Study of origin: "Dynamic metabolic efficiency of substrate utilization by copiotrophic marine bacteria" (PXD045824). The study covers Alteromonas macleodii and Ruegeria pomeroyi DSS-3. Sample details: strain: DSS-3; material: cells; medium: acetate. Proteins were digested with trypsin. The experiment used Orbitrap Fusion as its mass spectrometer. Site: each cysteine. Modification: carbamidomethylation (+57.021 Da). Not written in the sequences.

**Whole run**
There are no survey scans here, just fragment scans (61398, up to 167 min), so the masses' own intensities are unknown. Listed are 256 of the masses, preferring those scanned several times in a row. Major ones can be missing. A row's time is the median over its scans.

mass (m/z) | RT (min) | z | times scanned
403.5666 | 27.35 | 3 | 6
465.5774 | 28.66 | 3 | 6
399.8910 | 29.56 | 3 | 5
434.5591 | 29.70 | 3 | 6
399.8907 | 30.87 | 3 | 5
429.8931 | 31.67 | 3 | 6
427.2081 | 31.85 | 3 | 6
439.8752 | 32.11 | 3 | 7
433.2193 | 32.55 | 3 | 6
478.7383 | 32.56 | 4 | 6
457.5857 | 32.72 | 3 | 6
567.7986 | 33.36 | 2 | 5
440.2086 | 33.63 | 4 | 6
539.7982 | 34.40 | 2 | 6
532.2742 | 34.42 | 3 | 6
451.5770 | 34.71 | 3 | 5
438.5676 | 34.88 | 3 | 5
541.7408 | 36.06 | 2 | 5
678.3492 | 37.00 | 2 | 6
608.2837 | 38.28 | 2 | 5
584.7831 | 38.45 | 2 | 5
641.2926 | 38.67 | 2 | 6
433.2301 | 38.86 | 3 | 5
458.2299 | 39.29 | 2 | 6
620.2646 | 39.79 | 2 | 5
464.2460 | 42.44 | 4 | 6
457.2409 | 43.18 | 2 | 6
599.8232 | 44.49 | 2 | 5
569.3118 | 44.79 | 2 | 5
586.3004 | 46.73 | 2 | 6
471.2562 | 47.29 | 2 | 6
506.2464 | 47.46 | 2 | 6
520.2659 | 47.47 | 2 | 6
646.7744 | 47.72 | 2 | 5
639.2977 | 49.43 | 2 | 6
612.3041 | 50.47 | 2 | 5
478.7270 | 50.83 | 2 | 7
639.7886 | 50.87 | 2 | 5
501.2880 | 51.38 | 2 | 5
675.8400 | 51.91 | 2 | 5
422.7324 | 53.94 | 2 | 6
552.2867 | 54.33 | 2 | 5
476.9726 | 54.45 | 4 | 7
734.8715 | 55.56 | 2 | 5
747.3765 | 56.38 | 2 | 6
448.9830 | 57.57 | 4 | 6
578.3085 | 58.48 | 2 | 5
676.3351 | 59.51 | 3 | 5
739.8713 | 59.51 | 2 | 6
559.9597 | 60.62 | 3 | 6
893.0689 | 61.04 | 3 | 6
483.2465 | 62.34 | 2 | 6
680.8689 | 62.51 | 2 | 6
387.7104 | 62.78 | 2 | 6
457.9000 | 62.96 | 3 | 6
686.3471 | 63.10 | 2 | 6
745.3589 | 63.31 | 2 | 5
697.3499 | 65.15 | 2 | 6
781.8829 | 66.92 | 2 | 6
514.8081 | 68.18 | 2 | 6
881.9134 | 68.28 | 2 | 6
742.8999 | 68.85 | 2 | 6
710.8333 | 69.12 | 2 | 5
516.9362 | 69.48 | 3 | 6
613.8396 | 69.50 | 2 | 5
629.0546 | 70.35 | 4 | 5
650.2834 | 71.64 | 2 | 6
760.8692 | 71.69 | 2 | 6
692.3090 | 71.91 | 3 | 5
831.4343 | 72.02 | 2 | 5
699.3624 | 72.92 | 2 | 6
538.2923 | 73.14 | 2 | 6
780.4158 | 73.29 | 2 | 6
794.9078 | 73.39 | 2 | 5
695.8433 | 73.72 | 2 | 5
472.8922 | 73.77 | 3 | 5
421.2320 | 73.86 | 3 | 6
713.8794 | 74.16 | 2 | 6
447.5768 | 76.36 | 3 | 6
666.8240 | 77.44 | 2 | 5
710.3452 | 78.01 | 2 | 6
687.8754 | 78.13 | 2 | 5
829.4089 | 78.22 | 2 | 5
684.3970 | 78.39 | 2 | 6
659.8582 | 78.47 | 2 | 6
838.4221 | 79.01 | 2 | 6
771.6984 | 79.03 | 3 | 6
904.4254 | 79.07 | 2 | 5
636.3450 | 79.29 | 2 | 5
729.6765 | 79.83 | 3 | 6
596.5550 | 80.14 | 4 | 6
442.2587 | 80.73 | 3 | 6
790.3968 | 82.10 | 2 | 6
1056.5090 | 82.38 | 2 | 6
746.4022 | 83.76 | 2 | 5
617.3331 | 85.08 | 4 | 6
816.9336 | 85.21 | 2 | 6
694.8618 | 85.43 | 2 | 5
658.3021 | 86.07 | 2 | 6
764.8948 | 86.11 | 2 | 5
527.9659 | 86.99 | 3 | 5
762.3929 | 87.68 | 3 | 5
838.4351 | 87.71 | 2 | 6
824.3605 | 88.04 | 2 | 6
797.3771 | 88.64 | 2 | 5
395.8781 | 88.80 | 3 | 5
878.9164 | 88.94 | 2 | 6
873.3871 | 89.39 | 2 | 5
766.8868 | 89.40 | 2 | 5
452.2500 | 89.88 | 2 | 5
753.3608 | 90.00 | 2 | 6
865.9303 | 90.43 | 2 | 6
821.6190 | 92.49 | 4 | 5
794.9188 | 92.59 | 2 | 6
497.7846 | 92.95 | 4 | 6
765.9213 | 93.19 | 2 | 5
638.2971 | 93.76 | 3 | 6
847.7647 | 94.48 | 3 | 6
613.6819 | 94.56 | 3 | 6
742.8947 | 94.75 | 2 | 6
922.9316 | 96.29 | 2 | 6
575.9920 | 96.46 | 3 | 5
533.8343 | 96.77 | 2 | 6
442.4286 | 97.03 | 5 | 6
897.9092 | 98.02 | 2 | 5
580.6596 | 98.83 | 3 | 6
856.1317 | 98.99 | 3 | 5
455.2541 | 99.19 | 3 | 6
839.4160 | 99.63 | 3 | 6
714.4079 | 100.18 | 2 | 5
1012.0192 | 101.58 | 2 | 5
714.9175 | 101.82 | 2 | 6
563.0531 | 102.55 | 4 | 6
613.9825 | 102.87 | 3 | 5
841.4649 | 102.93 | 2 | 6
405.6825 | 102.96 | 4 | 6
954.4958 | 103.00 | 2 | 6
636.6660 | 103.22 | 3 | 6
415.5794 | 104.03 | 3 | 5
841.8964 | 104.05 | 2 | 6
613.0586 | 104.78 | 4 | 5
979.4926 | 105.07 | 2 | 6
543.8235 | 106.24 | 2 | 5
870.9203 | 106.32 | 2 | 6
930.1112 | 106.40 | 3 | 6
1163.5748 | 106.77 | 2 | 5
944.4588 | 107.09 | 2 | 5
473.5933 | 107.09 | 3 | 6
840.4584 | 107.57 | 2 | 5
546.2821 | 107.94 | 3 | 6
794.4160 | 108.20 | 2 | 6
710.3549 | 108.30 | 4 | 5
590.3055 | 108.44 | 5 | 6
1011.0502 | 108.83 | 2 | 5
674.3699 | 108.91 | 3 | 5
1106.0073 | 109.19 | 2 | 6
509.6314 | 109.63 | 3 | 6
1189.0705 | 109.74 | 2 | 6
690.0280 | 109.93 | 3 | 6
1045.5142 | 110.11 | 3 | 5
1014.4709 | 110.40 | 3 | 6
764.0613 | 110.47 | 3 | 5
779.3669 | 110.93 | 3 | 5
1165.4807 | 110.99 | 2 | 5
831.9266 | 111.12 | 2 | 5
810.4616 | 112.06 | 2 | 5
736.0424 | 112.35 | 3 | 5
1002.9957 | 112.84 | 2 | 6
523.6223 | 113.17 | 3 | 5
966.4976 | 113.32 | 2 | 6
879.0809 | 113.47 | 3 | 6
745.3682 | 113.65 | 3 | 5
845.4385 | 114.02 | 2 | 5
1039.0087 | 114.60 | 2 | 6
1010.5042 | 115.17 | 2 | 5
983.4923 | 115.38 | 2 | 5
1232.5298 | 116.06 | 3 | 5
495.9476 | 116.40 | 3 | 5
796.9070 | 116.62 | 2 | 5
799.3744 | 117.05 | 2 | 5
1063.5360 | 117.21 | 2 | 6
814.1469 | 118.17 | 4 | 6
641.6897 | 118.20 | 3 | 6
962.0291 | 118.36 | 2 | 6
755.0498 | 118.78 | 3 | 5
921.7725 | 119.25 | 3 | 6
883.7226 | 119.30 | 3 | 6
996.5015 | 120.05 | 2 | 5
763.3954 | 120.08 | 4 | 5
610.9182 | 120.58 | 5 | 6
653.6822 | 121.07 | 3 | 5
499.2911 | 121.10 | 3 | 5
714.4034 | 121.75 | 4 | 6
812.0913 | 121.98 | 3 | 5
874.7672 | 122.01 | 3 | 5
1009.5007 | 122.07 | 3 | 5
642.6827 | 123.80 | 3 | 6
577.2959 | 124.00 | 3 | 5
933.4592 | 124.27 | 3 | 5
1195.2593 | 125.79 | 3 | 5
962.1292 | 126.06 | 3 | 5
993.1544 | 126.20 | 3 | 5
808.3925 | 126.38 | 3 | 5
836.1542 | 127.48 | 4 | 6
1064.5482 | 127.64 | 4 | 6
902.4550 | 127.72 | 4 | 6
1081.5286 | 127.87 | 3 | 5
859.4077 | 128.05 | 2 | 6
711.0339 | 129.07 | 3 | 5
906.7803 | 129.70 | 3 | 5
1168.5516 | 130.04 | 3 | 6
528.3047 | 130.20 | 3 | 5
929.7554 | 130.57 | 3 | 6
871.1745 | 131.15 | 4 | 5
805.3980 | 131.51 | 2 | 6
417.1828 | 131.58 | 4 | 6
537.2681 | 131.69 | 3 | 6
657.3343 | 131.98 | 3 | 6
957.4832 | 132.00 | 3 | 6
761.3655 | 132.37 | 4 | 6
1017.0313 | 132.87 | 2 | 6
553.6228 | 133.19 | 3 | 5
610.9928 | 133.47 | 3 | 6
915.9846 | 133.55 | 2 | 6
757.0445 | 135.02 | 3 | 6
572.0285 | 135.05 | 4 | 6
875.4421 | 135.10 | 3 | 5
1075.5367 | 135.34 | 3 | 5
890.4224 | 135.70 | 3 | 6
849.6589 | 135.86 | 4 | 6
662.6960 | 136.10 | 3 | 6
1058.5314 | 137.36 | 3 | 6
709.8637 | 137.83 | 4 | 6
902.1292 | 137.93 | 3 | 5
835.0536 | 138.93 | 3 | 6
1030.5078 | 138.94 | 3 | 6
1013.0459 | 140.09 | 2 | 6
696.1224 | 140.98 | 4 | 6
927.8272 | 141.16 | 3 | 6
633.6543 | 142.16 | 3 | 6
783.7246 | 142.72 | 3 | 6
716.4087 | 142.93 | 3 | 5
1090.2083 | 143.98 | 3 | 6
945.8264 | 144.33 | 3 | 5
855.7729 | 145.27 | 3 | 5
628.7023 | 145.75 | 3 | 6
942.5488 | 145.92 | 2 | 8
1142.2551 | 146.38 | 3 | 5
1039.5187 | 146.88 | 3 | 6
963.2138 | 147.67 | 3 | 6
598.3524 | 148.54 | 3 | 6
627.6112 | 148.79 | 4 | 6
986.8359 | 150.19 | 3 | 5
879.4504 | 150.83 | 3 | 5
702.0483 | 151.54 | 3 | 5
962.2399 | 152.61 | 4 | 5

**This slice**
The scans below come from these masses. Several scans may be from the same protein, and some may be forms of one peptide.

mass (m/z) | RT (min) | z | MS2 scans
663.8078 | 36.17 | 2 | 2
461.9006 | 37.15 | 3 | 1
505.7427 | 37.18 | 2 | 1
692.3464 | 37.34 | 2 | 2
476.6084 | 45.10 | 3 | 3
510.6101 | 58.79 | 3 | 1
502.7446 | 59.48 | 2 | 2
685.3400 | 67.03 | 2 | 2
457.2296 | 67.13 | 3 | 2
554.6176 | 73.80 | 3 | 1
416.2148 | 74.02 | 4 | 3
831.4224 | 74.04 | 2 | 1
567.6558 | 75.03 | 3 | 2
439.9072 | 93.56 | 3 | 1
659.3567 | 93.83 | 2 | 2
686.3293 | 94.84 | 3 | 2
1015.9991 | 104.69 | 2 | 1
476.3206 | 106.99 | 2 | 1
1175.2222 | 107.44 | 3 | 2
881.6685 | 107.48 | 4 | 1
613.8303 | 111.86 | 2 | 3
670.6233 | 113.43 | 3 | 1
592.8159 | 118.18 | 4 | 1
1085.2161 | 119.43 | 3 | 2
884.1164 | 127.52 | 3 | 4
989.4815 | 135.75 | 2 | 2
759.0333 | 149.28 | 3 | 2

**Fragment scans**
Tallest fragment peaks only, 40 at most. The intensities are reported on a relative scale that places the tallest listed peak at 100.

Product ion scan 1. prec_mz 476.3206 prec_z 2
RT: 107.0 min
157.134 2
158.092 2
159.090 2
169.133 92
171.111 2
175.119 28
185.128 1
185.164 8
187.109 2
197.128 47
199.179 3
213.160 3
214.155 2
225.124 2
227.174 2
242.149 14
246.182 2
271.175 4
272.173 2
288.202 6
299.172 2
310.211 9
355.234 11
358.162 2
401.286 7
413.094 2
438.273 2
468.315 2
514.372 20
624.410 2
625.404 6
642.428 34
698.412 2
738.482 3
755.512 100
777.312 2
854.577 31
What each peak is: 175.119 = y1 +R; 288.202 = y2 +I; 401.286 = y3 +I; 171.111 = b2 +VA; 242.149 = b3 +A; 355.234 = b4 +L; 158.092 = y1-NH3; 271.175 = y2-NH3; 214.155 = a3
Best hit: VAALVPIIR, probability 90%
Source protein: Formamidopyrimidine-DNA glycosylase (mutM, A0A9Q3WP20)
Likely also present: PVLQLILR/2 at m/z 476.32, with 197.128 = b2; 310.211 = b3; 438.273 = b4; 514.372 = y4; 642.428 = y5; 755.512 = y6; 854.577 = y7

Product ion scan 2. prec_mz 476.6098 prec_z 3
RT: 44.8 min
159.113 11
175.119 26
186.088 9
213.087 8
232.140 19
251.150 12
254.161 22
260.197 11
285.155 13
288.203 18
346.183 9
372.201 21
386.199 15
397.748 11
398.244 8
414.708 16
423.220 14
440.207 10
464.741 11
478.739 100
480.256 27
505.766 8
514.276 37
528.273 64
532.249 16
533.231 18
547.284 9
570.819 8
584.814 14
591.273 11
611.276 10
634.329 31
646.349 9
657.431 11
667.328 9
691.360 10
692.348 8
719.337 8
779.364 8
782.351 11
What each peak is: 260.197 = y2 +IK; 657.431 = y6; 397.748 = y7(2+) +H; 254.161 = b2 +PR; 480.256 = b4 +PE; 634.329 = b6 +PG; 386.199 = b7(2+) +H; 414.708 = b8(2+) +G; 478.739 = b9(2+) +Q; 528.273 = b10(2+) +V; 584.814 = b11(2+) +L; 186.088 = int. GQ; 285.155 = int. GQV
Best hit: PRPEPGHGQVLIK, probability 99%
Source protein: Alcohol dehydrogenase, zinc-containing (SPO0231, Q5LX27)

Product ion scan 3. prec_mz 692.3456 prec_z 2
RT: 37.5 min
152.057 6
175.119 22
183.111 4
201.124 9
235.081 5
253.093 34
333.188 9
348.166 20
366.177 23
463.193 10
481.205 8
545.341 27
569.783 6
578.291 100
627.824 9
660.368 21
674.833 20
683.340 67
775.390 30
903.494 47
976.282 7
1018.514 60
What each peak is: 175.119 = y1 +R; 333.188 = y3 +AS; 545.341 = y5 +LV; 660.368 = y6 +D; 775.390 = y7 +D; 903.494 = y8 +K; 1018.514 = y9 +D; 578.291 = y10(2+) +H; 627.824 = y11(2+) +V; 366.177 = b3 +EVH; 481.205 = b4 +D; 569.783 = y10-NH3(2+); 348.166 = b3-H2O; 463.193 = b4-H2O; 201.124 = a2; 683.340 = prec-H2O(2+); 253.093 = int. HD
Best hit: EVHDKDDLVASR, probability 99%
Source protein: Transcription elongation factor (SPO3133, Q5LNS0)

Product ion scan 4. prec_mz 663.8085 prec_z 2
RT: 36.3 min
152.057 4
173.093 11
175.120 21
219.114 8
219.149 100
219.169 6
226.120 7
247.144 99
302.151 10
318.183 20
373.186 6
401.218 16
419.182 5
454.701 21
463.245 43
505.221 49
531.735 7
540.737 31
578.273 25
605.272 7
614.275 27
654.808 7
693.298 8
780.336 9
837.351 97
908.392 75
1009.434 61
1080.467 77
What each peak is: 175.120 = y1 +R; 463.245 = y3 +KC; 578.273 = y4 +D; 693.298 = y5 +D; 780.336 = y6 +S; 837.351 = y7 +G; 419.182 = y7(2+); 908.392 = y8 +A; 454.701 = y8(2+); 1009.434 = y9 +T; 505.221 = y9(2+); 1080.467 = y10 +A; 540.737 = y10(2+); 614.275 = y11(2+) +F; 247.144 = b2 +VF; 318.183 = b3 +A; 531.735 = y10-H2O(2+); 605.272 = y11-H2O(2+); 401.218 = b4-H2O; 219.149 = a2; 654.808 = prec-H2O(2+); 173.093 = int. AT; 219.114 = int. FA
Best hit: VFATAGSDDKCR, probability 99%
Source protein: Alcohol dehydrogenase, zinc-containing (SPO0231, Q5LX27)

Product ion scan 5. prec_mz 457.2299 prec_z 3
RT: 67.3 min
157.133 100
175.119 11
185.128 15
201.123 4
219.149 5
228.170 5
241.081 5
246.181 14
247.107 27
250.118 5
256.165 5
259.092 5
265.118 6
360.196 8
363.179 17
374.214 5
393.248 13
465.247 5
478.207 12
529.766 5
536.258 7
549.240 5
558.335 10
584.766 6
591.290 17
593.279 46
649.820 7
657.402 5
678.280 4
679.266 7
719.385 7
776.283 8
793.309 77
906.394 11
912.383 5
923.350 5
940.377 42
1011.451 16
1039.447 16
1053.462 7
What each peak is: 246.181 = y2 +VK; 393.248 = y3 +F; 536.258 = y8(2+); 593.279 = y9(2+) +N; 649.820 = y10(2+) +I; 185.128 = b2 +AI; 228.170 = y2-H2O; 584.766 = y9-NH3(2+); 157.133 = a2; 549.240 = int. NYRD
Best hit: AINYRDEDFVK, probability 99%
Source protein: Alcohol dehydrogenase, zinc-containing (SPO0231, Q5LX27)
Likely also present: EYEEVKLDGMR/3 at m/z 456.89, with 175.119 = y1; 363.179 = y3; 478.207 = y4; 591.290 = y5; 719.385 = y6

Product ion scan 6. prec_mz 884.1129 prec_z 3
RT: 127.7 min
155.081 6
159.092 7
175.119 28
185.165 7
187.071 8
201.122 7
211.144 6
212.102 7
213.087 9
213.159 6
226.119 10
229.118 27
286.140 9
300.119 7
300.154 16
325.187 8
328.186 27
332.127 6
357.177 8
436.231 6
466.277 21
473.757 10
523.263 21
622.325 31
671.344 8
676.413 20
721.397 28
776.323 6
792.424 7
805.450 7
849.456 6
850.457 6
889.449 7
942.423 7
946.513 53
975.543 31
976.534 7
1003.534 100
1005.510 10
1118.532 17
What each peak is: 175.119 = y1 +R; 436.231 = y4 +FGG; 523.263 = y5 +S; 622.325 = y6 +V; 721.397 = y7 +V; 849.456 = y9 +GA; 946.513 = y10 +P; 473.757 = y10(2+); 1003.534 = y11 +G; 229.118 = b2 +ID; 328.186 = b3 +V; 1118.532 = b10; 201.122 = a2; 155.081 = int. GP; 185.165 = int. VI-CO; 212.102 = int. GPG; 213.159 = int. VI; 226.119 = int. PGA; 325.187 = int. PGAV; 357.177 = int. IEN; 850.457 = y9+i
Best hit: IDVIENTDFALTDTVGPGAVVSFGGR, probability 90%
Source protein: Transcription elongation factor (SPO3133, Q5LNS0)

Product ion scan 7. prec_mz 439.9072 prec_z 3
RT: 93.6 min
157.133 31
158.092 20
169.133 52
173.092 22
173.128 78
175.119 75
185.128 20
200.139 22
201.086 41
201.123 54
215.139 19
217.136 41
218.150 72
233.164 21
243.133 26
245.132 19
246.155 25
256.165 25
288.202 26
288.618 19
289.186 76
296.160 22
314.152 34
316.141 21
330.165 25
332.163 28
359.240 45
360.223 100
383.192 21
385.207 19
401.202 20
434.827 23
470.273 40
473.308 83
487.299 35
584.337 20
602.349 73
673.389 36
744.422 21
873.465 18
What each peak is: 218.150 = y2 +AK; 289.186 = y3 +A; 360.223 = y4 +A; 473.308 = y5 +L; 602.349 = y6 +E; 673.389 = y7 +A; 744.422 = y8 +A; 873.465 = y9 +E; 245.132 = b2 +LM; 332.163 = b3 +S; 200.139 = y2-H2O; 201.123 = y2-NH3; 584.337 = y6-H2O; 314.152 = b3-H2O; 217.136 = a2; 157.133 = int. LA-CO; 173.092 = int. EA-CO; 185.128 = int. LA; 201.086 = int. EA; 215.139 = int. LE-CO; 243.133 = int. LE; 256.165 = int. LAA; 330.165 = int. SLE; 385.207 = int. LEAA; 401.202 = int. SLEA
Best hit: LMSLEAAELAAAK, probability 99%
Source protein: Transcription elongation factor (SPO3133, Q5LNS0)

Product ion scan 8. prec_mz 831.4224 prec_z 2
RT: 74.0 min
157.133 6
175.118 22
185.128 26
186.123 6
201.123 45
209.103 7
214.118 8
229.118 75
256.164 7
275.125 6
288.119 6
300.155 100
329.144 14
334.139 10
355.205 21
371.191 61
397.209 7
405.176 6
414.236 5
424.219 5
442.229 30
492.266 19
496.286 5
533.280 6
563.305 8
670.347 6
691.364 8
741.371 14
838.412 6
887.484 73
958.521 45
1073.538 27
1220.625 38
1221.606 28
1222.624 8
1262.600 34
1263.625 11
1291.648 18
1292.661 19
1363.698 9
What each peak is: 355.205 = y3 +HAK; 492.266 = y4 +H; 563.305 = y5 +A; 691.364 = y6 +Q; 887.484 = y8 +PV; 958.521 = y9 +A; 1073.538 = y10 +D; 1220.625 = y11 +F; 1291.648 = y12 +A; 229.118 = b2 +DL; 300.155 = b3 +A; 371.191 = b4 +A; 442.229 = b5 +A; 424.219 = b5-H2O; 201.123 = a2; 414.236 = a5; 157.133 = int. LA-CO; 185.128 = int. LA; 209.103 = int. AH; 214.118 = int. AAA; 256.164 = int. LAA; 275.125 = int. HH; 334.139 = int. AFD; 405.176 = int. AAFD; 533.280 = int. PVQAH; 1292.661 = y12+i
Best hit: DLAAAFDAPVQAHHAK, probability 99%
Source protein: Transcription elongation factor (SPO3133, Q5LNS0)

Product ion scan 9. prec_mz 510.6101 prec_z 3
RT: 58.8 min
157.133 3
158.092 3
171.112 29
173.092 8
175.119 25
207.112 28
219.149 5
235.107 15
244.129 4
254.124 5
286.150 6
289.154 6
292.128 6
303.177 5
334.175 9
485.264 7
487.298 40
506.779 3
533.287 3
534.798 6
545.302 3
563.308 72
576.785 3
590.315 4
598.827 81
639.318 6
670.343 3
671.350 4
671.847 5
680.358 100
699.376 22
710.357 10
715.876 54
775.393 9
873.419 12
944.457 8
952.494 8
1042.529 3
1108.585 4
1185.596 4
What each peak is: 175.119 = y1 +R; 303.177 = y2 +Q; 487.298 = y4 +AL; 699.376 = y6 +PD; 485.264 = y8(2+) +NR; 534.798 = y9(2+) +V; 563.308 = y10(2+) +G; 598.827 = y11(2+) +A; 680.358 = y12(2+) +Y; 715.876 = y13(2+) +A; 171.112 = b2 +VA; 334.175 = b3 +Y; 158.092 = y1-NH3; 286.150 = y2-NH3; 952.494 = y8-NH3; 1108.585 = y10-NH3; 590.315 = y11-NH3(2+); 671.350 = y12-H2O(2+); 671.847 = y12-NH3(2+); 207.112 = int. AY-CO; 235.107 = int. AY; 292.128 = int. YAG
Best hit: VAYAGVNRPDALQR, probability 99%
Source protein: Alcohol dehydrogenase, zinc-containing (SPO0231, Q5LX27)

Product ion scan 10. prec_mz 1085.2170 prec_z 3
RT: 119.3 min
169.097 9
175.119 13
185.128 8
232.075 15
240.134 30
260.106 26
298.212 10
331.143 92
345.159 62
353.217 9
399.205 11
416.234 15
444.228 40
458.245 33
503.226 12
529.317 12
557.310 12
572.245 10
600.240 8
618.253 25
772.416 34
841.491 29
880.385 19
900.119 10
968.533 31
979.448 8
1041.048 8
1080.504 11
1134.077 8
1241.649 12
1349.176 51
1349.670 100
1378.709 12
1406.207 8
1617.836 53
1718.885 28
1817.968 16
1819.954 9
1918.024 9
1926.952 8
What each peak is: 175.119 = y1 +R; 772.416 = y7; 968.533 = y9 +PV; 1241.649 = y11 +CL; 1378.709 = y12 +H; 1617.836 = y15 +PAA; 1718.885 = y16 +T; 1817.968 = y17 +V; 1349.176 = y26(2+); 260.106 = b2 +VC; 331.143 = b3 +A; 444.228 = b4 +L; 557.310 = b5 +L; 416.234 = a4; 529.317 = a5; 169.097 = int. PA; 185.128 = int. AL; 232.075 = int. CA; 240.134 = int. PAA; 298.212 = int. ALL; 345.159 = int. CAL; 458.245 = int. CALL; 503.226 = int. PGGGYA; 1349.670 = y26(2+)+i
Best hit: VCALLPGGGYADYVVTPAAHCLPVPQGMALR, probability 90%
Source protein: Alcohol dehydrogenase, zinc-containing (SPO0231, Q5LX27)

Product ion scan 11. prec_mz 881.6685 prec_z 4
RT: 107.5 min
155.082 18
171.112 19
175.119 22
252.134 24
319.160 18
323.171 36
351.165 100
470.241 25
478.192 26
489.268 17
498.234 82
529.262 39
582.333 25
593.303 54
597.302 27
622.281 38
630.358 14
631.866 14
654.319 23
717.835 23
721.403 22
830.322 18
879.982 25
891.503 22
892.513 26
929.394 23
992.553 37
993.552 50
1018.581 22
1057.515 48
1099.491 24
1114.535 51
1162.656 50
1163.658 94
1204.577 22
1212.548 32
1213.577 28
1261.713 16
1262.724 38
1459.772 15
What each peak is: 319.160 = y3 +GDK; 489.268 = y5 +AV; 1057.515 = y11; 529.262 = y11(2+); 1114.535 = y12 +G; 478.192 = b5; 1212.548 = b13; 1204.577 = y25-NH3(2+); 252.134 = int. PPG; 323.171 = int. PPGA
Best hit: AGAYDPPPGASDLPGLECSGEVVAVGPGAEDVAVGDK, probability 60%
Source protein: Alcohol dehydrogenase, zinc-containing (SPO0231, Q5LX27), if the peptide is right

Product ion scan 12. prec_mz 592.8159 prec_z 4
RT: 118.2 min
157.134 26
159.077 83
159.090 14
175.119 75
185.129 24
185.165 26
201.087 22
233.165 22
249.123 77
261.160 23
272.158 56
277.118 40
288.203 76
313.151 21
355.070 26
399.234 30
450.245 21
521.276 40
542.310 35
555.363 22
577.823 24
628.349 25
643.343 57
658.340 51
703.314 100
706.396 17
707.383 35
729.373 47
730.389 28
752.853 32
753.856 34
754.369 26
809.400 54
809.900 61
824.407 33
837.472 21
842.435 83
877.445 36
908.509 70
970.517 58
What each peak is: 175.119 = y1 +R; 450.245 = y4 +FGA; 521.276 = y5 +A; 658.340 = y6 +H; 729.373 = y7 +A; 970.517 = y9 +QL; 542.310 = y10(2+) +I; 577.823 = y11(2+) +A; 628.349 = y12(2+) +T; 707.383 = y14(2+) +GT; 261.160 = b2 +FL; 824.407 = b9-H2O; 233.165 = a2; 272.158 = int. IGT
Best hit: FLVHGGSSGIGTTAIQLAHAFGAR, probability 90%
Source protein: Alcohol dehydrogenase, zinc-containing (SPO0231, Q5LX27)

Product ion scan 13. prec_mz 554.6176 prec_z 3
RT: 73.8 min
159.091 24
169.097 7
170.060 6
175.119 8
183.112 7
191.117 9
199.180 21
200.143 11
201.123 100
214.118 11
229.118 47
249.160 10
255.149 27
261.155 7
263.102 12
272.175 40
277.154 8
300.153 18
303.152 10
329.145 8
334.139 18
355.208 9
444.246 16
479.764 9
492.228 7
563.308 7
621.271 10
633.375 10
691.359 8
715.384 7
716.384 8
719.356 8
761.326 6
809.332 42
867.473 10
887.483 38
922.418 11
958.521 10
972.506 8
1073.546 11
The same neutral mass as scan 8, in a different charge state and at about the same time. Recurring here: that scan's b2, b3, y3, y5, y6, y8, y9 and y10.
What each peak is: 355.208 = y3 +HAK; 563.308 = y5 +AH; 691.359 = y6 +Q; 887.483 = y8 +PV; 444.246 = y8(2+); 958.521 = y9 +A; 479.764 = y9(2+); 1073.546 = y10 +D; 229.118 = b2 +DL; 300.153 = b3 +A; 201.123 = a2; 169.097 = int. AP; 214.118 = int. AAA; 263.102 = int. FD; 334.139 = int. AFD
Best hit: DLAAAFDAPVQAHHAK, probability 99%
Source protein: Transcription elongation factor (SPO3133, Q5LNS0)

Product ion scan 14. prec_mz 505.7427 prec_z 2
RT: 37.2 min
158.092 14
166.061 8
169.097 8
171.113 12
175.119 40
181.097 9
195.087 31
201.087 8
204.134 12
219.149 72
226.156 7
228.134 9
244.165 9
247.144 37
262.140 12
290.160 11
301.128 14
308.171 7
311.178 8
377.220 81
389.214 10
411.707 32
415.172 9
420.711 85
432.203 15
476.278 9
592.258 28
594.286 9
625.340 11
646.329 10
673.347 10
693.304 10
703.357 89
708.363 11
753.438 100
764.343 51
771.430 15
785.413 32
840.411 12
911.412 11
Against scan 4, this peptide measures about 316.13 Da lighter. Recurring here: scan 4's b2. Moved by the same mass: scan 4's y4 to 262.140 (y2 here), y8 to 592.258 (y6 here), y9 to 693.304 (y7 here), y10 to 764.343 (y8 here).
What each peak is: 262.140 = y2 +DK; 592.258 = y6; 693.304 = y7 +T; 764.343 = y8 +A; 911.412 = y9 +F; 247.144 = b2 +VF; 219.149 = a2
Best hit: VFATAGSDDK, probability 99%
Source protein: Alcohol dehydrogenase, zinc-containing (SPO0231, Q5LX27)
Likely also present: AVHGTLPCR/2 at m/z 505.76, with 171.113 = b2; 175.119 = y1; 308.171 = b3; 432.203 = y3; 646.329 = y5; 703.357 = y6; 840.411 = y7

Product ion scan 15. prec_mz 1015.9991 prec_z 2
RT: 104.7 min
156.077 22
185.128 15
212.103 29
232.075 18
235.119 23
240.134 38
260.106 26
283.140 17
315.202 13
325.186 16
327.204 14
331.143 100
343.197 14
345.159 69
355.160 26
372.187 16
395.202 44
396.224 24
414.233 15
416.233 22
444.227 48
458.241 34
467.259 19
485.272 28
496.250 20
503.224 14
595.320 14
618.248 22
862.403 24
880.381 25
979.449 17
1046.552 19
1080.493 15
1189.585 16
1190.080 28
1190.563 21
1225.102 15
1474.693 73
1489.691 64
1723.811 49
Relative to scan 10, this peptide measures about 1222.65 Da lighter. Recurring here: that scan's b2, b3 and b4. Moved by the same mass: scan 10's y16 to 496.250 (y5 here), y17 to 595.320 (y6 here).
What each peak is: 156.077 = y1 +H; 395.202 = y4 +PAA; 496.250 = y5 +T; 595.320 = y6 +V; 1474.693 = y15; 260.106 = b2 +VC; 331.143 = b3 +A; 444.227 = b4 +L; 416.233 = a4; 212.103 = int. PGG; 240.134 = int. PAA; 325.186 = int. LPGG; 345.159 = int. CAL; 458.241 = int. CALL; 503.224 = int. PGGGYA
Best hit: VCALLPGGGYADYVVTPAAH, probability 90%
Source protein: Alcohol dehydrogenase, zinc-containing (SPO0231, Q5LX27)

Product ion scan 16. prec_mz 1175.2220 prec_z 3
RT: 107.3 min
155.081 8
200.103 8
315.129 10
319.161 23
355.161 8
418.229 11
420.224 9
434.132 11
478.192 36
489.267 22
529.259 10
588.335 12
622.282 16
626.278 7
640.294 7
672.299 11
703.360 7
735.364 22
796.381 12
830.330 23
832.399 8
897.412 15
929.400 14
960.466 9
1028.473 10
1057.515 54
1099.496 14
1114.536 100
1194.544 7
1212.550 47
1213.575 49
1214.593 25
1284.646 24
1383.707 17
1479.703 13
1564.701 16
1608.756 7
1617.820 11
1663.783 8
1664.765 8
What each peak is: 319.161 = y3 +GDK; 418.229 = y4 +V; 489.267 = y5 +A; 588.335 = y6 +V; 703.360 = y7 +D; 832.399 = y8 +E; 960.466 = y10 +GA; 1057.515 = y11 +P; 529.259 = y11(2+); 1114.536 = y12 +G; 1284.646 = y14 +AV; 1383.707 = y15 +V; 200.103 = b3 +AGA; 478.192 = b5 +YD; 672.299 = b7 +PP; 897.412 = b10 +PGA; 1212.550 = b13 +SDL; 1479.703 = b16 +PGL; 1608.756 = b17 +E; 1194.544 = b13-H2O; 155.081 = int. PG; 355.161 = int. PGAE; 420.224 = int. PPPGA; 434.132 = int. ECSG
Best hit: AGAYDPPPGASDLPGLECSGEVVAVGPGAEDVAVGDK, probability 99%
Source protein: Alcohol dehydrogenase, zinc-containing (SPO0231, Q5LX27)

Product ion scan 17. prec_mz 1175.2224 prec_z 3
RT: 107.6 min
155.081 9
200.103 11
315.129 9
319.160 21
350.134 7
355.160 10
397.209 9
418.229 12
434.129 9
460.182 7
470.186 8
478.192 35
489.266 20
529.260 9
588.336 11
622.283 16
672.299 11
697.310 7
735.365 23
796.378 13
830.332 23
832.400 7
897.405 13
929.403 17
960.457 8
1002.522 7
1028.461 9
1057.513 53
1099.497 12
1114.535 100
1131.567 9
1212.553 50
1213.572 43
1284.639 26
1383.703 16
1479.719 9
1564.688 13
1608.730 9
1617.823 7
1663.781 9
Same precursor as scan 16 and at about the same time. Shared peaks include that scan's y6, y8, y10, y11, y11(2+), y12, y14 and y15.
What each peak is: 319.160 = y3 +GDK; 418.229 = y4 +V; 489.266 = y5 +A; 588.336 = y6 +V; 832.400 = y8 +ED; 960.457 = y10 +GA; 1057.513 = y11 +P; 529.260 = y11(2+); 1114.535 = y12 +G; 1284.639 = y14 +AV; 1383.703 = y15 +V; 200.103 = b3 +AGA; 478.192 = b5 +YD; 672.299 = b7 +PP; 897.405 = b10 +PGA; 1212.553 = b13 +SDL; 1479.719 = b16 +PGL; 1608.730 = b17 +E; 460.182 = b5-H2O; 155.081 = int. PG; 350.134 = int. AYD; 355.160 = int. PGAE; 397.209 = int. PGLE; 470.186 = int. PGAED
Best hit: AGAYDPPPGASDLPGLECSGEVVAVGPGAEDVAVGDK, probability 90%
Source protein: Alcohol dehydrogenase, zinc-containing (SPO0231, Q5LX27)

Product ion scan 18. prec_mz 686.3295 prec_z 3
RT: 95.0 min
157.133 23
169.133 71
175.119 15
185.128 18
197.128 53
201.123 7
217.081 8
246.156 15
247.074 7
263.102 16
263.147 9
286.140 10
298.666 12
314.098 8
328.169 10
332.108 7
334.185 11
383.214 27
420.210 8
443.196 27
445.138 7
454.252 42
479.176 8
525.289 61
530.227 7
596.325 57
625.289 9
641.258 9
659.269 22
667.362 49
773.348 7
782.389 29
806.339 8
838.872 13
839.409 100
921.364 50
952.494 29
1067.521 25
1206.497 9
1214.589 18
What each peak is: 175.119 = y1 +R; 246.156 = y2 +A; 383.214 = y3 +H; 454.252 = y4 +A; 525.289 = y5 +A; 263.147 = y5(2+); 596.325 = y6 +A; 298.666 = y6(2+); 667.362 = y7 +A; 334.185 = y7(2+); 782.389 = y8 +D; 839.409 = y9 +G; 420.210 = y9(2+); 952.494 = y10 +L; 1067.521 = y11 +D; 1214.589 = y12 +F; 773.348 = y15(2+) +DSE; 838.872 = y16(2+) +M; 185.128 = b2 +IA; 157.133 = a2; 169.133 = int. PV-CO; 197.128 = int. PV; 217.081 = int. SE; 247.074 = int. MD; 263.102 = int. FD; 286.140 = int. DLG; 314.098 = int. DSE-H2O; 328.169 = int. PVM; 332.108 = int. DSE; 443.196 = int. PVMD; 479.176 = int. DSEF; 530.227 = int. PVMDS; 659.269 = int. PVMDSE
Best hit: IAPVMDSEFDLGDAAAAHAR, probability 99%
Source protein: Alcohol dehydrogenase, zinc-containing (SPO0231, Q5LX27)

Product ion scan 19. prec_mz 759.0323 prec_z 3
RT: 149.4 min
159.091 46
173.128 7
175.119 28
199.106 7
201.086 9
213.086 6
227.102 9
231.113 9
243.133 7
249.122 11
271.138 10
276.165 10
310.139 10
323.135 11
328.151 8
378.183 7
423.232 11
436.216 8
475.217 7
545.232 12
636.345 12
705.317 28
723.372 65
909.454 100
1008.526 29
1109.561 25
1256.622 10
What each peak is: 175.119 = y1 +R; 276.165 = y2 +T; 423.232 = y3 +F; 636.345 = y5 +NV; 723.372 = y6 +S; 909.454 = y7 +W; 1008.526 = y8 +V; 1109.561 = y9 +T; 1256.622 = y10 +F; 201.086 = b2 +EA; 545.232 = b5 +ACL; 199.106 = int. PE-CO; 227.102 = int. PE; 231.113 = int. TF-H2O; 249.122 = int. TF; 475.217 = int. PETF; 159.091 = imm. W
Best hit: EAACLPETFFTVWSNVFTR, probability 99%
Source protein: Alcohol dehydrogenase, zinc-containing (SPO0231, Q5LX27)

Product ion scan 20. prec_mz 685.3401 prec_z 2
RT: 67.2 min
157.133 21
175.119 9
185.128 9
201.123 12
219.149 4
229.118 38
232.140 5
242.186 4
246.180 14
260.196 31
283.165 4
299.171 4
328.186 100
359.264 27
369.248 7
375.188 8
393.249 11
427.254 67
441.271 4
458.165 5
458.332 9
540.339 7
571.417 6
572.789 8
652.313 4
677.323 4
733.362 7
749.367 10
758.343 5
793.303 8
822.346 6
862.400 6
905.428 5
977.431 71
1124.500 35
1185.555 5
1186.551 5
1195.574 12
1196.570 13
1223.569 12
Same neutral mass as scan 5, at another charge and at about the same time. Shared peaks include that scan's b2, y2 and y3.
What each peak is: 246.180 = y2 +VK; 393.249 = y3 +F; 1185.555 = y9; 185.128 = b2 +AI; 299.171 = b3 +N; 733.362 = b6 +YRD; 862.400 = b7 +E; 977.431 = b8 +D; 1124.500 = b9 +F; 1223.569 = b10 +V; 157.133 = a2; 1195.574 = a10; 1186.551 = y9+i; 1196.570 = a10+i
Best hit: AINYRDEDFVK, probability 99%
Source protein: Alcohol dehydrogenase, zinc-containing (SPO0231, Q5LX27)

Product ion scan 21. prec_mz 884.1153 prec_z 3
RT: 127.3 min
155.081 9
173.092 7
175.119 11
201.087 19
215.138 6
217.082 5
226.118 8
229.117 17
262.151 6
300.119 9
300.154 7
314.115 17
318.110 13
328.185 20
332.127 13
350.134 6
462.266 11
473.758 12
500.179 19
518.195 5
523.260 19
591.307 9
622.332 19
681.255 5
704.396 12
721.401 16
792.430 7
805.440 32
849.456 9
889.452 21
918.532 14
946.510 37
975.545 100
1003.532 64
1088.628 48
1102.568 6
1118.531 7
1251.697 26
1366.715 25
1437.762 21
The same precursor as scan 6 and at about the same time. Shared peaks include scan 6's y1, y5, y6, y7, y9, y10, y10(2+) and y11.
What each peak is: 175.119 = y1 +R; 523.260 = y5; 622.332 = y6 +V; 721.401 = y7 +V; 792.430 = y8 +A; 849.456 = y9 +G; 946.510 = y10 +P; 473.758 = y10(2+); 1003.532 = y11 +G; 229.117 = b2 +ID; 328.185 = b3 +V; 1118.531 = b10; 226.118 = int. PGA
Best hit: IDVIENTDFALTDTVGPGAVVSFGGR, probability 90%
Source protein: Transcription elongation factor (SPO3133, Q5LNS0)

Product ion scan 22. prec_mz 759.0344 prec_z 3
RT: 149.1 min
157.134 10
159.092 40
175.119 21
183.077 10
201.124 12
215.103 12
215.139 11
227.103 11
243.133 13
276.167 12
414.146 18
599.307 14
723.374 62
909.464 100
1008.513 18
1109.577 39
Same precursor as scan 19 and at about the same time. The peaks in common include scan 19's y1, y2, y6, y7, y8 and y9.
What each peak is: 175.119 = y1 +R; 276.167 = y2 +T; 723.374 = y6; 909.464 = y7 +W; 1008.513 = y8 +V; 1109.577 = y9 +T; 183.077 = b2-H2O; 414.146 = b4-H2O; 201.124 = int. TV; 227.103 = int. PE; 159.092 = imm. W
Best hit: EAACLPETFFTVWSNVFTR, probability 90%
Source protein: Alcohol dehydrogenase, zinc-containing (SPO0231, Q5LX27)

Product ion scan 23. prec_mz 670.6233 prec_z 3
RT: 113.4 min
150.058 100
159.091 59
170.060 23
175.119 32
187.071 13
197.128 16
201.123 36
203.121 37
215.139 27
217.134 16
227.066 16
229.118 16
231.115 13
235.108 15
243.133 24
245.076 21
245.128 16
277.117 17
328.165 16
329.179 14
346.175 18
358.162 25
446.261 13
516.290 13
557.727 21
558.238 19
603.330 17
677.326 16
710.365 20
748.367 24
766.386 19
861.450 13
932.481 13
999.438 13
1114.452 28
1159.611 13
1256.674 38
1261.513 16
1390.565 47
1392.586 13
What each peak is: 150.058 = y1 +M; 999.438 = b10; 1114.452 = b11 +D; 557.727 = b11(2+); 1261.513 = b12 +F; 1390.565 = b13 +E; 358.162 = int. IED
Best hit: AGESFAHNGQDFEIEDIM, probability 90%
Source protein: Transcription elongation factor (SPO3133, Q5LNS0)
Likely also present: WCDVGHPGGIALAEEMLR/3 at m/z 670.99, with 175.119 = y1; 677.326 = y5; 748.367 = y6; 861.450 = y7; 932.481 = y8; 1159.611 = y11

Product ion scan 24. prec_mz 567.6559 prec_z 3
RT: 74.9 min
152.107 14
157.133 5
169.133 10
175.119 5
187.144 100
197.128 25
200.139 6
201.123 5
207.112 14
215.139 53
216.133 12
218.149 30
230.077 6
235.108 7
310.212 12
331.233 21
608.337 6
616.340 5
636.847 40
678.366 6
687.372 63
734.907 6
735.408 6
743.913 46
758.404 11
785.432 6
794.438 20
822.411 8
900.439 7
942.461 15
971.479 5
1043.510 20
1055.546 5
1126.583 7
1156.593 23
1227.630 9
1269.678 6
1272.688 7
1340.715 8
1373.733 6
What each peak is: 218.149 = y2 +AK; 331.233 = y3 +L; 758.404 = y7; 608.337 = y11(2+); 1272.688 = y12 +G; 636.847 = y12(2+); 1373.733 = y13 +T; 687.372 = y13(2+); 743.913 = y14(2+) +L; 794.438 = y15(2+) +T; 215.139 = b2 +LT; 200.139 = y2-H2O; 201.123 = y2-NH3; 678.366 = y13-H2O(2+); 734.907 = y14-H2O(2+); 785.432 = y15-H2O(2+); 197.128 = b2-H2O; 310.212 = b3-H2O; 187.144 = a2; 735.408 = y14-H2O(2+)+i
Best hit: LTLTGSTLRPQSDLAK, probability 99%
Source protein: Alcohol dehydrogenase, zinc-containing (SPO0231, Q5LX27)

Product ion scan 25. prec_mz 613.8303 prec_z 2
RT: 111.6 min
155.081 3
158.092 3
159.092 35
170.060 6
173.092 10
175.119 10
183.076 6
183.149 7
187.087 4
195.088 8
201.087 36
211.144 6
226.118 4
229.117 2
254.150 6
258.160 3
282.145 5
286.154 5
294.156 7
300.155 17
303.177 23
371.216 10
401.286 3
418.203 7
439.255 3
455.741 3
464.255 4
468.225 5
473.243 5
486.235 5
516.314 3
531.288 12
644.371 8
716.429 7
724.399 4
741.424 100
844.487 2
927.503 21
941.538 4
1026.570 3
What each peak is: 175.119 = y1 +R; 303.177 = y3 +AG; 418.203 = y4 +D; 531.288 = y5 +L; 644.371 = y6 +L; 741.424 = y7 +P; 371.216 = y7(2+); 927.503 = y8 +W; 464.255 = y8(2+); 1026.570 = y9 +V; 201.087 = b2 +EA; 300.155 = b3 +V; 486.235 = b4 +W; 158.092 = y1-NH3; 286.154 = y3-NH3; 724.399 = y7-NH3; 455.741 = y8-NH3(2+); 183.076 = b2-H2O; 282.145 = b3-H2O; 468.225 = b4-H2O; 173.092 = a2; 183.149 = int. PL-CO; 211.144 = int. PL; 229.117 = int. LD; 439.255 = int. PLLD; 159.092 = imm. W
Best hit: EAVWPLLDAGR, probability 99%
Source protein: Alcohol dehydrogenase, zinc-containing (SPO0231, Q5LX27)

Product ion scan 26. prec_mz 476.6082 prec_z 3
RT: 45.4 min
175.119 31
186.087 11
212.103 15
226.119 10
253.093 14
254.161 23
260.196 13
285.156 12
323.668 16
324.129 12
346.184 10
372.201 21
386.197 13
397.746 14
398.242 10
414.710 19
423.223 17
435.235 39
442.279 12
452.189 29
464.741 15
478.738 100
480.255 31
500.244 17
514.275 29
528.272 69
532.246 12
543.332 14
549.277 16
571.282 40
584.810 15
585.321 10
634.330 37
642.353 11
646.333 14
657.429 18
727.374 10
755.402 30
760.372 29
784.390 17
The same precursor as scan 2. The peaks in common include that scan's b7(2+), b8(2+), b9(2+), b10(2+), b11(2+), y2, y6 and y7(2+).
What each peak is: 260.196 = y2 +IK; 657.429 = y6; 397.746 = y7(2+) +H; 254.161 = b2 +PR; 480.255 = b4 +PE; 634.330 = b6 +PG; 386.197 = b7(2+) +H; 414.710 = b8(2+) +G; 478.738 = b9(2+) +Q; 528.272 = b10(2+) +V; 584.810 = b11(2+) +L; 186.087 = int. GQ; 285.156 = int. GQV; 398.242 = int. GQVL
Best hit: PRPEPGHGQVLIK, probability 99%
Source protein: Alcohol dehydrogenase, zinc-containing (SPO0231, Q5LX27)

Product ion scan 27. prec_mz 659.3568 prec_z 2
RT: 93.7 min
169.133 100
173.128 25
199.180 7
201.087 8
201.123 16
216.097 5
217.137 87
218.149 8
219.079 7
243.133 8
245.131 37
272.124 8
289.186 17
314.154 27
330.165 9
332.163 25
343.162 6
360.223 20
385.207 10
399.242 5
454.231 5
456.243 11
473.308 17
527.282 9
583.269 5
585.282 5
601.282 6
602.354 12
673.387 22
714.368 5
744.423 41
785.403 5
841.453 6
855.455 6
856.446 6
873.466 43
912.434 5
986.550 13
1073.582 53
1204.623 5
Same neutral mass as scan 7, at another charge and at about the same time. The peaks in common include that scan's y2, y3, y4, y5, y6, y7, y8 and y9.
What each peak is: 218.149 = y2 +AK; 289.186 = y3 +A; 360.223 = y4 +A; 473.308 = y5 +L; 602.354 = y6 +E; 673.387 = y7 +A; 744.423 = y8 +A; 873.466 = y9 +E; 986.550 = y10 +L; 1073.582 = y11 +S; 1204.623 = y12 +M; 245.131 = b2 +LM; 332.163 = b3 +S; 201.123 = y2-NH3; 855.455 = y9-H2O; 856.446 = y9-NH3; 314.154 = b3-H2O; 217.137 = a2; 201.087 = int. EA; 219.079 = int. MS; 243.133 = int. LE; 272.124 = int. EAA; 330.165 = int. SLE; 385.207 = int. LEAA
Best hit: LMSLEAAELAAAK, probability 99%
Source protein: Transcription elongation factor (SPO3133, Q5LNS0)

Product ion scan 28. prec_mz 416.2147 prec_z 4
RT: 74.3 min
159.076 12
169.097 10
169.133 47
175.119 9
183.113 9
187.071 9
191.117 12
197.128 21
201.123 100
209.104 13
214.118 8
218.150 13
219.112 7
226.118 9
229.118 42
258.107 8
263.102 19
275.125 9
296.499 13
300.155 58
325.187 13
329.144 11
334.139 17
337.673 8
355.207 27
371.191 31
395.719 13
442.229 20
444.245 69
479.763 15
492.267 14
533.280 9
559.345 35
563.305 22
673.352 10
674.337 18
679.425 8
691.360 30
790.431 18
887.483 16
The same neutral mass as scan 8, at another charge and at about the same time. Shared peaks include that scan's b3, b4, b5, y3, y4, y5, y6 and y8.
What each peak is: 218.150 = y2 +AK; 355.207 = y3 +H; 492.267 = y4 +H; 563.305 = y5 +A; 691.360 = y6 +Q; 790.431 = y7 +V; 395.719 = y7(2+); 887.483 = y8 +P; 444.245 = y8(2+); 296.499 = y8(3+); 479.763 = y9(2+) +A; 229.118 = b2 +DL; 300.155 = b3 +A; 371.191 = b4 +A; 442.229 = b5 +A; 674.337 = y6-NH3; 337.673 = y6-NH3(2+); 201.123 = a2; 159.076 = int. DA-CO; 169.097 = int. AP; 169.133 = int. PV-CO; 187.071 = int. DA; 191.117 = int. AF-CO; 197.128 = int. PV; 209.104 = int. AH; 214.118 = int. AAA; 219.112 = int. AF; 263.102 = int. FD; 275.125 = int. HH; 325.187 = int. PVQ; 334.139 = int. AFD; 533.280 = int. PVQAH
Best hit: DLAAAFDAPVQAHHAK, probability 99%
Source protein: Transcription elongation factor (SPO3133, Q5LNS0)

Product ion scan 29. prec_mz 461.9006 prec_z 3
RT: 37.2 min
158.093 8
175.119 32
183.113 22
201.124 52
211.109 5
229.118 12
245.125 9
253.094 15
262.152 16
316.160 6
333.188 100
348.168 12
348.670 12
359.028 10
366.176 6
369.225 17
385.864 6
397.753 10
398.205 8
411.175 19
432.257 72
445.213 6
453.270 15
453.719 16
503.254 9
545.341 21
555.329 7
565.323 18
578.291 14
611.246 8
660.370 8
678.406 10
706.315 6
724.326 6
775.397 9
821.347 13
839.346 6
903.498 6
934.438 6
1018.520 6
The same neutral mass as scan 3, at another charge and at about the same time. Recurring here: scan 3's y1, y3, y5, y6, y7, y8, y9 and y10(2+).
What each peak is: 175.119 = y1 +R; 262.152 = y2 +S; 333.188 = y3 +A; 432.257 = y4 +V; 545.341 = y5 +L; 660.370 = y6 +D; 775.397 = y7 +D; 903.498 = y8 +K; 1018.520 = y9 +D; 578.291 = y10(2+) +H; 385.864 = y10(3+); 229.118 = b2 +EV; 366.176 = b3 +H; 724.326 = b6 +DKD; 839.346 = b7 +D; 158.093 = y1-NH3; 245.125 = y2-NH3; 316.160 = y3-NH3; 211.109 = b2-H2O; 348.168 = b3-H2O; 706.315 = b6-H2O; 821.347 = b7-H2O; 411.175 = b7-H2O(2+); 201.124 = a2; 253.094 = int. HD
Best hit: EVHDKDDLVASR, probability 99%
Source protein: Transcription elongation factor (SPO3133, Q5LNS0)

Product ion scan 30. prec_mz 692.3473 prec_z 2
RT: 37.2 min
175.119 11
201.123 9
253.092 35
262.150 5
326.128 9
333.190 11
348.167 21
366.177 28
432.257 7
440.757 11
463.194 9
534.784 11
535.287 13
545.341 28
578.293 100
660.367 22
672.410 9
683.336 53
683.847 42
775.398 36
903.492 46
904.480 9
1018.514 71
The same neutral mass as scan 29, at another charge and at about the same time. The peaks in common include that scan's y3, y4, y5, y6, y7, y8, y9 and y10(2+).
What each peak is: 175.119 = y1 +R; 262.150 = y2 +S; 333.190 = y3 +A; 432.257 = y4 +V; 545.341 = y5 +L; 660.367 = y6 +D; 775.398 = y7 +D; 903.492 = y8 +K; 1018.514 = y9 +D; 578.293 = y10(2+) +H; 366.177 = b3 +EVH; 348.167 = b3-H2O; 463.194 = b4-H2O; 201.123 = a2; 683.336 = prec-H2O(2+); 253.092 = int. HD
Best hit: EVHDKDDLVASR, probability 99%
Source protein: Transcription elongation factor (SPO3133, Q5LNS0)

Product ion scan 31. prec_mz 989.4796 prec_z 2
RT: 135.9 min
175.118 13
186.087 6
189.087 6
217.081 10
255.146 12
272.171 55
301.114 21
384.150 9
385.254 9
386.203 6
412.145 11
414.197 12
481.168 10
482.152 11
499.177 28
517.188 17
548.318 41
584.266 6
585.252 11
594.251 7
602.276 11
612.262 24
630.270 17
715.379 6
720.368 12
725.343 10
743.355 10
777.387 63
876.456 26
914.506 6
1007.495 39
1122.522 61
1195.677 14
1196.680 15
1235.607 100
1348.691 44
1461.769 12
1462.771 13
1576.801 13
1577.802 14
What each peak is: 175.118 = y1 +R; 272.171 = y2 +P; 385.254 = y3 +I; 548.318 = y4 +Y; 720.368 = y6 +GD; 777.387 = y7 +G; 876.456 = y8 +V; 1007.495 = y9 +M; 1122.522 = y10 +D; 1235.607 = y11 +L; 1348.691 = y12 +I; 1461.769 = y13 +L; 1576.801 = y14 +D; 217.081 = b2 +SE; 517.188 = b6; 630.270 = b7 +L; 743.355 = b8 +I; 255.146 = y2-NH3; 384.150 = b5-H2O; 499.177 = b6-H2O; 612.262 = b7-H2O; 725.343 = b8-H2O; 189.087 = a2; 602.276 = a7; 186.087 = int. GGA; 301.114 = int. GGAD; 1462.771 = y13+i; 1577.802 = y14+i
Best hit: SEGGADLILDMVGGDYIPR, probability 99%
Source protein: Alcohol dehydrogenase, zinc-containing (SPO0231, Q5LX27)

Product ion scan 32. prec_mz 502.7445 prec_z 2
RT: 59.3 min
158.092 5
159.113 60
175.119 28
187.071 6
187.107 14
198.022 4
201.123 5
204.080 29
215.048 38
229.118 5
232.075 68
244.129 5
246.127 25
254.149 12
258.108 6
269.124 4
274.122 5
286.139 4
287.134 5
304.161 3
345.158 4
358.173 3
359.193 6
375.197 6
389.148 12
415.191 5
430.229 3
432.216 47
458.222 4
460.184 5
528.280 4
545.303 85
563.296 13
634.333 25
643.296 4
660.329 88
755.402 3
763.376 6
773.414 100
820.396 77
What each peak is: 175.119 = y1 +R; 304.161 = y2 +E; 375.197 = y3 +A; 432.216 = y4 +G; 545.303 = y5 +L; 660.329 = y6 +D; 773.414 = y7 +L; 232.075 = b2 +AC; 345.158 = b3 +L; 460.184 = b4 +D; 158.092 = y1-NH3; 287.134 = y2-NH3; 358.173 = y3-NH3; 415.191 = y4-NH3; 528.280 = y5-NH3; 755.402 = y7-H2O; 458.222 = y8-H2O(2+); 204.080 = a2; 201.123 = int. LD-CO; 229.118 = int. LD; 246.127 = int. CL-CO; 258.108 = int. GAE; 274.122 = int. CL; 286.139 = int. DLG; 389.148 = int. CLD
Best hit: ACLDLGAER, probability 99%
Source protein: Alcohol dehydrogenase, zinc-containing (SPO0231, Q5LX27)

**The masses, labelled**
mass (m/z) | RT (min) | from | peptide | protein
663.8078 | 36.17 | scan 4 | VFATAGSDDKCR | Alcohol dehydrogenase, zinc-containing (Q5LX27)
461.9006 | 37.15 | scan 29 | EVHDKDDLVASR | Transcription elongation factor (Q5LNS0)
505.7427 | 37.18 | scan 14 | VFATAGSDDK | Alcohol dehydrogenase, zinc-containing (Q5LX27)
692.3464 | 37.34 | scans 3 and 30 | EVHDKDDLVASR | Transcription elongation factor (Q5LNS0)
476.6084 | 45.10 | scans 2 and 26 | PRPEPGHGQVLIK | Alcohol dehydrogenase, zinc-containing (Q5LX27)
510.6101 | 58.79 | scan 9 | VAYAGVNRPDALQR | Alcohol dehydrogenase, zinc-containing (Q5LX27)
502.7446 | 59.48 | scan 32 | ACLDLGAER | Alcohol dehydrogenase, zinc-containing (Q5LX27)
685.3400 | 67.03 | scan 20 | AINYRDEDFVK | Alcohol dehydrogenase, zinc-containing (Q5LX27)
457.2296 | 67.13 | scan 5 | AINYRDEDFVK | Alcohol dehydrogenase, zinc-containing (Q5LX27)
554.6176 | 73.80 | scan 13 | DLAAAFDAPVQAHHAK | Transcription elongation factor (Q5LNS0)
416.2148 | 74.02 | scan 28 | DLAAAFDAPVQAHHAK | Transcription elongation factor (Q5LNS0)
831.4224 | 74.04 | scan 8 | DLAAAFDAPVQAHHAK | Transcription elongation factor (Q5LNS0)
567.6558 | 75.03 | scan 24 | LTLTGSTLRPQSDLAK | Alcohol dehydrogenase, zinc-containing (Q5LX27)
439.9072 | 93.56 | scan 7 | LMSLEAAELAAAK | Transcription elongation factor (Q5LNS0)
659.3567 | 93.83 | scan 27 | LMSLEAAELAAAK | Transcription elongation factor (Q5LNS0)
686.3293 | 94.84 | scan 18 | IAPVMDSEFDLGDAAAAHAR | Alcohol dehydrogenase, zinc-containing (Q5LX27)
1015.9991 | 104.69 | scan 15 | VCALLPGGGYADYVVTPAAH | Alcohol dehydrogenase, zinc-containing (Q5LX27)
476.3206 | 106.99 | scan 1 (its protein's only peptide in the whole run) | VAALVPIIR | mutM (rests on one peptide)
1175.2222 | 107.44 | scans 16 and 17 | AGAYDPPPGASDLPGLECSGEVVAVGPGAEDVAVGDK | Alcohol dehydrogenase, zinc-containing (Q5LX27)
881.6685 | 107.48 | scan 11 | AGAYDPPPGASDLPGLECSGEVVAVGPGAEDVAVGDK (uncertain) | Alcohol dehydrogenase, zinc-containing (Q5LX27), if the peptide is right
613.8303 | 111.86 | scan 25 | EAVWPLLDAGR | Alcohol dehydrogenase, zinc-containing (Q5LX27)
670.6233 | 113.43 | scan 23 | AGESFAHNGQDFEIEDIM | Transcription elongation factor (Q5LNS0)
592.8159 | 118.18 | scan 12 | FLVHGGSSGIGTTAIQLAHAFGAR | Alcohol dehydrogenase, zinc-containing (Q5LX27)
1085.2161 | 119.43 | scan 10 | VCALLPGGGYADYVVTPAAHCLPVPQGMALR | Alcohol dehydrogenase, zinc-containing (Q5LX27)
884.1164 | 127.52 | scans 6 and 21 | IDVIENTDFALTDTVGPGAVVSFGGR | Transcription elongation factor (Q5LNS0)
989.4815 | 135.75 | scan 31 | SEGGADLILDMVGGDYIPR | Alcohol dehydrogenase, zinc-containing (Q5LX27)
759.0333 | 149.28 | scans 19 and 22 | EAACLPETFFTVWSNVFTR | Alcohol dehydrogenase, zinc-containing (Q5LX27)

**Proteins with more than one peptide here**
- Scans 2, 4, 5, 9, 10, 12, 14, 15, 16, 17, 18, 19, 20, 22, 24, 25, 26, 31 and 32: 15 peptides of Alcohol dehydrogenase, zinc-containing (SPO0231, Q5LX27). These scans cover residues 25-138, 147-202, 206-224, 258-273 and 282-312 of its 327 residues. Scan 11 may belong here too.
- Scans 3, 6, 7, 8, 13, 21, 23, 27, 28, 29 and 30: 5 peptides of Transcription elongation factor (SPO3133, Q5LNS0). These scans cover residues 15-27, 43-54, 58-99 and 135-152 of its 152 residues.